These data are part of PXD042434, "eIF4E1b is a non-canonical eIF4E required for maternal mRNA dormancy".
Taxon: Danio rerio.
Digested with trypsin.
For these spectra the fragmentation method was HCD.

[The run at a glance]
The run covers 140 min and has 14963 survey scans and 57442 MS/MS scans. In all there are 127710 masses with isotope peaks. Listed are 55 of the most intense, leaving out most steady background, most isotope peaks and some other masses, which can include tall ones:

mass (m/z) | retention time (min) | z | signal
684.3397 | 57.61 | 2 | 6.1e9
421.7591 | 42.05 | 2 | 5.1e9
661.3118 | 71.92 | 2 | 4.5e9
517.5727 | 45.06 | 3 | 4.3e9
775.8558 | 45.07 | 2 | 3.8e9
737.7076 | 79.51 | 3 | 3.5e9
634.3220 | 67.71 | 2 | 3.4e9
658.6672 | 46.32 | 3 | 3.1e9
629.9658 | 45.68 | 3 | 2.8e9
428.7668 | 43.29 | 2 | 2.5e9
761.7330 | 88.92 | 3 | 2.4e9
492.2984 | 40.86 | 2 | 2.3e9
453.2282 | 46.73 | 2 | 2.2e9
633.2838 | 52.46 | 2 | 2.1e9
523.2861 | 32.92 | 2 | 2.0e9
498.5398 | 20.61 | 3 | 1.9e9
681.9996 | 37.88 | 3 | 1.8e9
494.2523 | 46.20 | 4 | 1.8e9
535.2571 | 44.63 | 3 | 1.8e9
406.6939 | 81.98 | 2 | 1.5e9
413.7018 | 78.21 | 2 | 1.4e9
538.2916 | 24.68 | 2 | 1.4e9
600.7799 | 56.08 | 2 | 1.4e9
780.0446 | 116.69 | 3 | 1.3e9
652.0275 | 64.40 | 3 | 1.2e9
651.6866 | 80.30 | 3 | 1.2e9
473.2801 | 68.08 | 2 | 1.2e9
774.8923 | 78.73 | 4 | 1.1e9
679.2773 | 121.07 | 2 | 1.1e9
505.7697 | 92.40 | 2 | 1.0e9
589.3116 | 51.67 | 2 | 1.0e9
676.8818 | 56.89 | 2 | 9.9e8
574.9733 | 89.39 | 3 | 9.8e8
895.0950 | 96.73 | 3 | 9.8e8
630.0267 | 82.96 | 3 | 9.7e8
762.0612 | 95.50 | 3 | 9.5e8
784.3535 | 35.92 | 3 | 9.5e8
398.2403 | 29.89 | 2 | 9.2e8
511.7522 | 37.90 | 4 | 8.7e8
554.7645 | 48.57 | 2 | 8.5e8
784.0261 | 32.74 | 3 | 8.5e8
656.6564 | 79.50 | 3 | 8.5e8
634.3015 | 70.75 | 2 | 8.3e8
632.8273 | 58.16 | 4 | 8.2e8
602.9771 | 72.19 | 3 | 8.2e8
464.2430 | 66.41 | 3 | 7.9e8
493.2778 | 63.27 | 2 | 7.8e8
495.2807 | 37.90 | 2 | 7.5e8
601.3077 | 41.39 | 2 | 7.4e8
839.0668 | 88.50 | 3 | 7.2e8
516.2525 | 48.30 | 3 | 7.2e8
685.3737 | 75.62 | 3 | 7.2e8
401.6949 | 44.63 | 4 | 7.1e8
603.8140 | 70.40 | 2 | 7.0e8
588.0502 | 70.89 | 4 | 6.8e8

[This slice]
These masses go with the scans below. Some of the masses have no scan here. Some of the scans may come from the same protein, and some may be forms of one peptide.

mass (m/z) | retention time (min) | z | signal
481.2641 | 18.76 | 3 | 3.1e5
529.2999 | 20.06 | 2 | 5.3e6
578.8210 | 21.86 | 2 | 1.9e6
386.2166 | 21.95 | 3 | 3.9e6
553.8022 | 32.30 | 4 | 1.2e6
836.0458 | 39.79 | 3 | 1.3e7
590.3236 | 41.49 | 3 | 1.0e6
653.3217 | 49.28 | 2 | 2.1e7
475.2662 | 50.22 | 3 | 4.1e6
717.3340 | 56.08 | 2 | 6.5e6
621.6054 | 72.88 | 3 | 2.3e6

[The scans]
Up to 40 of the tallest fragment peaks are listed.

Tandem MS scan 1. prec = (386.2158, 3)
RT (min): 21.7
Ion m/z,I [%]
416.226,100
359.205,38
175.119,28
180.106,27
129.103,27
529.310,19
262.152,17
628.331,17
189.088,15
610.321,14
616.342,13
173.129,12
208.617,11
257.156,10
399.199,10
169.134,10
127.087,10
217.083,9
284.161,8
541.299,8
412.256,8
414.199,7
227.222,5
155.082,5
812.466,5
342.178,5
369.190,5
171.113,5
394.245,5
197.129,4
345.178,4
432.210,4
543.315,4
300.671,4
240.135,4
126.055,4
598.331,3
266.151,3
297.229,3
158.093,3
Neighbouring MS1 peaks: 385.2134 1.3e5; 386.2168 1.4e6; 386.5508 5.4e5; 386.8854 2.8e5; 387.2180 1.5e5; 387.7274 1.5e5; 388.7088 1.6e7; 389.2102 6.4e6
Marked peaks: GP-CO internal (127.09); GP internal (155.08); y1-NH3 (158.09); PV-CO internal (169.13); LG internal (171.11); y1 (175.12); y3++ (180.11); a2 (189.09); PV internal (197.13); y4++ (208.62); b2 (217.08); y2 (262.15); PVS-H2O internal (266.15); PVS internal (284.16); y3-NH3 (342.18); b3 (345.18); y3 (359.21); y4-NH3 (399.20); KPVS internal (412.26); y4 (416.23); y5 (529.31); b5 (541.30); y6-H2O (598.33); b6-H2O (610.32); y6 (616.34); b6 (628.33); y8 (812.47)
Putative IDs:
- SEKPVSLGPSR | 99%
Protein: Eukaryotic translation initiation factor 4 gamma, 3a (eif4g3a, A0A140LGN9)

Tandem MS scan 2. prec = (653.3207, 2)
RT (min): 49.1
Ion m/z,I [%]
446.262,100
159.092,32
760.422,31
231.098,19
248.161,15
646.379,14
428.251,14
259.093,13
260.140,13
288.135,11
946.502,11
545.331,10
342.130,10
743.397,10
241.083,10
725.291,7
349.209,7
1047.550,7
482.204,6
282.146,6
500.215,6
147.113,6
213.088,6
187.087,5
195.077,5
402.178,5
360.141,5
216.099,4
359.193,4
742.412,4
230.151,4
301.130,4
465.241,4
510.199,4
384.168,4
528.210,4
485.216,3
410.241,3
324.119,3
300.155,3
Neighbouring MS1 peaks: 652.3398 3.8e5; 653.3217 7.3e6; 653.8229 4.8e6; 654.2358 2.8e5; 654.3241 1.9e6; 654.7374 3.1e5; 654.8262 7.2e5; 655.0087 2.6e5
Marked peaks: y1 (147.11); imm(W) (159.09); NT internal (216.10); y2-H2O (230.15); a2 (231.10); b2-H2O (241.08); y2 (248.16); b2 (259.09); TW-CO internal (260.14); PTT-H2O internal (282.15); TW internal (288.14); PTT internal (300.16); WN internal (301.13); b3-H2O (342.13); y3 (349.21); b3 (360.14); TWN-H2O internal (384.17); TWN internal (402.18); y4-H2O (428.25); y4 (446.26); y8-NH3++ (465.24); b4-H2O (528.21); y5 (545.33); y6 (646.38); y7-H2O (742.41); y7-NH3 (743.40); y7 (760.42); y8 (946.50); y9 (1047.55)
Putative IDs:
- EETWNTVPTTK | 99%
Protein: Eukaryotic translation initiation factor 4 gamma, 3a (eif4g3a, A0A140LGN9)

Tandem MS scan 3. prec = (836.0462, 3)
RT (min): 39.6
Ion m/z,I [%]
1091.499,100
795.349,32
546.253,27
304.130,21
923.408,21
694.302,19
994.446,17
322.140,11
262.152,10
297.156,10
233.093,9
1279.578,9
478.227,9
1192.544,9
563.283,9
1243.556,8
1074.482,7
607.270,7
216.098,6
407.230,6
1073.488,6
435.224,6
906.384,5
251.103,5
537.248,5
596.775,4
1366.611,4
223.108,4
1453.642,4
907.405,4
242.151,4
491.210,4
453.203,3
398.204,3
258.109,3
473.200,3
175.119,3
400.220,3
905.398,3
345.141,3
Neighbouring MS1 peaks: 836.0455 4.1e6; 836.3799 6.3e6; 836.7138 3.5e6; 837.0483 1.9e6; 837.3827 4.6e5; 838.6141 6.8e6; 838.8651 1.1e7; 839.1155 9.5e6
Marked peaks: y1 (175.12); QS internal (216.10); a2 (223.11); b2-H2O (233.09); LQ internal (242.15); b2 (251.10); y2 (262.15); PAQ internal (297.16); b3-H2O (304.13); b3 (322.14); TPAQ internal (398.20); SALQ internal (400.22); a4 (407.23); b4 (435.22); y8-H2O++ (453.20); y4 (478.23); y10-H2O++ (537.25); y10++ (546.25); b5 (563.28); y11++ (596.78); y5 (607.27); y6 (694.30); y7 (795.35); y8-H2O (905.40); y8-NH3 (906.38); y8 (923.41); y9 (994.45); y10-H2O (1073.49); y10-H2O isotope (1074.48); y10 (1091.50); y11 (1192.54); y12 (1279.58); y13 (1366.61); y14 (1453.64)
Putative IDs:
- YSALQSSTSQSSSTPAQTSESESR | 99%
Protein: Eukaryotic translation initiation factor 4 gamma, 3a (eif4g3a, A0A140LGN9)

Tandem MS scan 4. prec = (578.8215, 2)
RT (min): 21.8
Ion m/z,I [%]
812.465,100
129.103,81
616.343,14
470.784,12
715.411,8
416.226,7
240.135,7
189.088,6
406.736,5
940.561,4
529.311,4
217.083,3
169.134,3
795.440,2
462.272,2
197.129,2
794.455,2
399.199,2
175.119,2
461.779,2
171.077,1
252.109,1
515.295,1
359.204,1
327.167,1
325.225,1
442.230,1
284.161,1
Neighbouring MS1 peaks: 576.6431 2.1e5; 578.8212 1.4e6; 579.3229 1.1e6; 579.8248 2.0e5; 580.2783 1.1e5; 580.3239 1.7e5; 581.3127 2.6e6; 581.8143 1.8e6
Same neutral mass as scan 1, at another charge and at about the same time. Shared peaks include that scan's b2, y1, y3, y4, y5, y6 and y8.
Marked peaks: PV-CO internal (169.13); y1 (175.12); a2 (189.09); PV internal (197.13); b2 (217.08); PVS internal (284.16); KPV internal (325.23); b3-H2O (327.17); y3 (359.20); y4-NH3 (399.20); y8++ (406.74); y4 (416.23); b4 (442.23); y9-H2O++ (461.78); y9-NH3++ (462.27); y9++ (470.78); y5 (529.31); y6 (616.34); y7 (715.41); y8-H2O (794.46); y8-NH3 (795.44); y8 (812.47); y9 (940.56)
Putative IDs:
- SEKPVSLGPSR | 99%
Protein: Eukaryotic translation initiation factor 4 gamma, 3a (eif4g3a, A0A140LGN9)

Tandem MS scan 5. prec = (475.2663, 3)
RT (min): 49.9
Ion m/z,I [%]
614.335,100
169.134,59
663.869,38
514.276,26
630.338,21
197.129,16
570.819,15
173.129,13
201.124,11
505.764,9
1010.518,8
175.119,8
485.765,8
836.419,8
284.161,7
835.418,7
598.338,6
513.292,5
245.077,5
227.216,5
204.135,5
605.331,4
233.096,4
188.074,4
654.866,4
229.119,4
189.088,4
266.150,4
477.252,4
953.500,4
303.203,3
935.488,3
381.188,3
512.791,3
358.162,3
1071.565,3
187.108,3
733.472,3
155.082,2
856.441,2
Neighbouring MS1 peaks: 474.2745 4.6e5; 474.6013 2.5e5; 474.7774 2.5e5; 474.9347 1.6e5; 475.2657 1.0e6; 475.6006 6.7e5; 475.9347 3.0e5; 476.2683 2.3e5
Marked peaks: GP internal (155.08); a2 (169.13); SL-CO internal (173.13); y1 (175.12); VS internal (187.11); b2 (197.13); SL internal (201.12); b3-H2O (266.15); b3 (284.16); y9-NH3++ (477.25); y9++ (485.77); y10-NH3++ (505.76); y10++ (514.28); y11++ (570.82); y12-H2O++ (605.33); y12++ (614.34); y6 (630.34); y13-H2O++ (654.87); y13++ (663.87); y8-NH3 (856.44); y9-NH3 (953.50); y10-NH3 (1010.52)
Putative IDs:
- PVSLGPSRPGPFGR | 99%
Protein: Eukaryotic translation initiation factor 4 gamma, 3a (eif4g3a, A0A140LGN9)

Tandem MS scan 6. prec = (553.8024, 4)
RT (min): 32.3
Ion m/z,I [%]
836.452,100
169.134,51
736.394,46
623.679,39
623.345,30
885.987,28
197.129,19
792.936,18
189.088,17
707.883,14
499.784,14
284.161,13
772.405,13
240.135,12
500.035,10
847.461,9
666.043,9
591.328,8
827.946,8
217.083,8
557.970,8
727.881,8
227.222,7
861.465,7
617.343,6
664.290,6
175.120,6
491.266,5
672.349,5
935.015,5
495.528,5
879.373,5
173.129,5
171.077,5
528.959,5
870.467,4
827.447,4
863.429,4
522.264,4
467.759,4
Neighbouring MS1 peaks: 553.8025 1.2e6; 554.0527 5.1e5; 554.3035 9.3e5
Marked peaks: PV-CO internal (169.13); a2 (189.09); PV internal (197.13); b2 (217.08); PVS internal (284.16); y19++++ (467.76); y15+++ (491.27); y20++++ (499.78); y20++++ isotope (500.04); y16+++ (528.96); y17+++ (557.97); y19+++ (623.35); y19+++ isotope (623.68); y20+++ (666.04); y14++ (707.88); y15-NH3++ (727.88); y15++ (736.39); y16++ (792.94); y17-H2O++ (827.45); y17-NH3++ (827.95); y17++ (836.45); y18++ (885.99)
Putative IDs:
- SEKPVSLGPSRPGPFGR[+14.0157]GSSAK | 20%
- SEKPVSLGPSR[+14.0157]PGPFGRGSSAK | 15%
Protein: Eukaryotic translation initiation factor 4 gamma, 3a (eif4g3a, A0A140LGN9), if the peptide is right

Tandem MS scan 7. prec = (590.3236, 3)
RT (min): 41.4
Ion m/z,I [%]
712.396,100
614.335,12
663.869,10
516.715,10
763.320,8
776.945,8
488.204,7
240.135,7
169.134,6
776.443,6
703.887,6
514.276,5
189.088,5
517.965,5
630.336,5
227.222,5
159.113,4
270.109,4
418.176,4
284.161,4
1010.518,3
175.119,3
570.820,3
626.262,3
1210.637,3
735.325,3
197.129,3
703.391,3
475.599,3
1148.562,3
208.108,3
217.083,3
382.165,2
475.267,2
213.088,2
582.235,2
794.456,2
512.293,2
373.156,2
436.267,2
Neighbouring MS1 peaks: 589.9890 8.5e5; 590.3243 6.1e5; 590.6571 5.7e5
Marked peaks: PV-CO internal (169.13); y1 (175.12); a2 (189.09); PV internal (197.13); b2 (217.08); PVS internal (284.16); y14+++ (475.27); y14+++ isotope (475.60); y10++ (514.28); y15+++ (517.97); y11++ (570.82); y12++ (614.34); y6 (630.34); y13++ (663.87); y14-H2O++ (703.39); y14-NH3++ (703.89); y14++ (712.40); y15++ (776.44); y15++ isotope (776.95); y10-NH3 (1010.52); y12-NH3 (1210.64)
Putative IDs:
- SEKPVSLGPSRPGPFGR selected as M+1 | 99%
Protein: Eukaryotic translation initiation factor 4 gamma, 3a (eif4g3a, A0A140LGN9)

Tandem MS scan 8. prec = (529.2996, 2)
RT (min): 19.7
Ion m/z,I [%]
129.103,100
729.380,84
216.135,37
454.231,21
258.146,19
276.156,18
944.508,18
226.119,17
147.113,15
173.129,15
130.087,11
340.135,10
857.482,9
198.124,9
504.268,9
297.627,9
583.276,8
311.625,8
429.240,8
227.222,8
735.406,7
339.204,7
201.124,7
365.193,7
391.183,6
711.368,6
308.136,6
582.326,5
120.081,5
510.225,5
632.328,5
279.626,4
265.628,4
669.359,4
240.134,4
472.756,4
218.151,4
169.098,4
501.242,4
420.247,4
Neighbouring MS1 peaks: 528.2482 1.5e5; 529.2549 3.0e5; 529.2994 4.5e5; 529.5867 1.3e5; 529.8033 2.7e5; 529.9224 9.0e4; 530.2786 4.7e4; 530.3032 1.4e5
Marked peaks: y1-H2O (129.10); y1-NH3 (130.09); y1 (147.11); a2 (173.13); PQ-CO internal (198.12); b2 (201.12); SK internal (216.14); PQ internal (226.12); y2-H2O (258.15); y2 (276.16); PQI internal (339.20); y6++ (365.19); y3 (391.18); y7++ (429.24); PQID internal (454.23); y8++ (472.76); y4 (504.27); PQIDE internal (583.28); y5 (632.33); y6-H2O (711.37); y6 (729.38); y7 (857.48); y8 (944.51)
Putative IDs:
- ISKPQIDEK | 99%
Protein: Eukaryotic translation initiation factor 4 gamma, 3a (eif4g3a, A0A140LGN9)

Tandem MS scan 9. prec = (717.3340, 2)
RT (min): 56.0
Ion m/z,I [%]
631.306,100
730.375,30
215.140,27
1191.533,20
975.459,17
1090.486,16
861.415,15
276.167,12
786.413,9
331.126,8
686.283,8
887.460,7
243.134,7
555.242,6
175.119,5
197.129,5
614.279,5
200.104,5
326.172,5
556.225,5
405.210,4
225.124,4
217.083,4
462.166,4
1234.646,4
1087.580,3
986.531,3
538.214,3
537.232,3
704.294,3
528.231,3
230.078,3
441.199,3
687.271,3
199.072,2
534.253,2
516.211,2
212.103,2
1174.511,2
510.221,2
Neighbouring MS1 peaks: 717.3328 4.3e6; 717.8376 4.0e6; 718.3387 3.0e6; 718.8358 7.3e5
Marked peaks: y1 (175.12); VP internal (197.13); TD-H2O internal (199.07); a2 (215.14); TD internal (217.08); b2-H2O (225.12); DN internal (230.08); b2 (243.13); y2 (276.17); b3-H2O (326.17); TDN internal (331.13); y3 (405.21); b4-H2O (441.20); TDNM internal (462.17); y4 (534.25); y9-NH3++ (537.23); b5-H2O (555.24); b5-NH3 (556.23); y5-NH3 (614.28); y5 (631.31); b6-H2O (686.28); b6-NH3 (687.27); b6 (704.29); y6 (730.38); y7 (861.42); y8 (975.46); y9 (1090.49); y10-NH3 (1174.51); y10 (1191.53)
Putative IDs:
- ELTDNMVPEETR | 99%
Protein: Eukaryotic translation initiation factor 4 gamma, 3a (eif4g3a, A0A140LGN9)

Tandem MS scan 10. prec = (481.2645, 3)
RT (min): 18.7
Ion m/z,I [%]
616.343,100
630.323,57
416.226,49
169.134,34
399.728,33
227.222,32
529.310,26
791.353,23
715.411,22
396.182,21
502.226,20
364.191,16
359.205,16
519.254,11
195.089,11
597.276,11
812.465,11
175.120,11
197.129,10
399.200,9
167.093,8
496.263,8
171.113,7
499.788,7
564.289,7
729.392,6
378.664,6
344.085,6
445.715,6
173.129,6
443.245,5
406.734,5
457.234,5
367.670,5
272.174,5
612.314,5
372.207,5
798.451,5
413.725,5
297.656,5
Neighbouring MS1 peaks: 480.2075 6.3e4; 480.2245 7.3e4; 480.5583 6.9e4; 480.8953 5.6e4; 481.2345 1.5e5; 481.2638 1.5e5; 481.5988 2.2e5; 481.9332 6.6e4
Compared with scan 4, the neutral mass is about 285.14 Da heavier. Recurring here: that scan's y1, y3, y4, y5, y6, y7, y8 and y8++. Moved by the same mass: scan 4's b2 to 502.23 (b4 here).
Marked peaks: PV-CO internal (169.13); LG internal (171.11); y1 (175.12); PV internal (197.13); y3 (359.21); b6++ (364.19); y4-NH3 (399.20); y8++ (406.73); b7++ (413.73); y4 (416.23); b4 (502.23); y5 (529.31); b5-H2O (612.31); y6 (616.34); b5 (630.32); y7 (715.41); y8 (812.47)
Putative IDs:
- ERSEKPVSLGPSR | 99%
Protein: Eukaryotic translation initiation factor 4 gamma, 3a (eif4g3a, A0A140LGN9)

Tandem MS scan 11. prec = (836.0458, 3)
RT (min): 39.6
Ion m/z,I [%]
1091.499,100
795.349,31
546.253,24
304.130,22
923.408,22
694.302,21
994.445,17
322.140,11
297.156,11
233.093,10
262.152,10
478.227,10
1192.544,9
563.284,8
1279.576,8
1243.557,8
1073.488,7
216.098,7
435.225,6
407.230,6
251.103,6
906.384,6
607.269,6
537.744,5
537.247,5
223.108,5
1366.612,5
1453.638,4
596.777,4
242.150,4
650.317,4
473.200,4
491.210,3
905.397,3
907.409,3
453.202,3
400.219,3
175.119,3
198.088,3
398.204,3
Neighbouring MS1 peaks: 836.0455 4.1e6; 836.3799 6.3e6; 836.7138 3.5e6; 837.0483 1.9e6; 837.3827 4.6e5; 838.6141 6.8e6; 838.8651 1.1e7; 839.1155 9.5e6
Same precursor as scan 3 and at about the same time. The peaks in common include that scan's y9, y10, y10++, y11, y11++, y12, y13 and y14.
Marked peaks: y1 (175.12); QS-H2O internal (198.09); QS internal (216.10); a2 (223.11); b2-H2O (233.09); LQ internal (242.15); b2 (251.10); y2 (262.15); PAQ internal (297.16); b3-H2O (304.13); b3 (322.14); TPAQ internal (398.20); SALQ internal (400.22); a4 (407.23); b4 (435.23); y8-H2O++ (453.20); y4 (478.23); y10-H2O++ (537.25); y10-NH3++ (537.74); y10++ (546.25); b5 (563.28); y11++ (596.78); y5 (607.27); b6 (650.32); y6 (694.30); y7 (795.35); y8-H2O (905.40); y8-NH3 (906.38); b9-H2O (907.41); y8 (923.41); y9 (994.45); y10-H2O (1073.49); y10 (1091.50); y11 (1192.54); y12 (1279.58); y13 (1366.61); y14 (1453.64)
Putative IDs:
- YSALQSSTSQSSSTPAQTSESESR | 99%
Protein: Eukaryotic translation initiation factor 4 gamma, 3a (eif4g3a, A0A140LGN9)

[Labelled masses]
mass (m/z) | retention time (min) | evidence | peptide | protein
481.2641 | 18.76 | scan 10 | ERSEKPVSLGPSR | eif4g3a
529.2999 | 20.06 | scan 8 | ISKPQIDEK | eif4g3a
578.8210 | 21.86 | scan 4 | SEKPVSLGPSR | eif4g3a
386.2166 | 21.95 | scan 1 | SEKPVSLGPSR | eif4g3a
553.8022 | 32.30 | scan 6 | SEKPVSLGPSRPGPFGR[+14.0157]GSSAK (only a guess) | eif4g3a, if the peptide is right
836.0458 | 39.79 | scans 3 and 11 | YSALQSSTSQSSSTPAQTSESESR | eif4g3a
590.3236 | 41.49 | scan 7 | SEKPVSLGPSRPGPFGR selected as M+1 | eif4g3a
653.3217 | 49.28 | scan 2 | EETWNTVPTTK | eif4g3a
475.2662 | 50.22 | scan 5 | PVSLGPSRPGPFGR | eif4g3a
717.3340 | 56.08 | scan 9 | ELTDNMVPEETR | eif4g3a
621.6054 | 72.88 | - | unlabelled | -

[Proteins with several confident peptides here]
- Scans 1, 2, 3, 4, 5, 7, 8, 9, 10 and 11: 8 peptides of Eukaryotic translation initiation factor 4 gamma, 3a (eif4g3a, A0A140LGN9). These scans cover residues 1158-1168, 1181-1189, 1226-1249, 1261-1279 and 1285-1296 of its 1711 residues. Scan 6 may belong here too.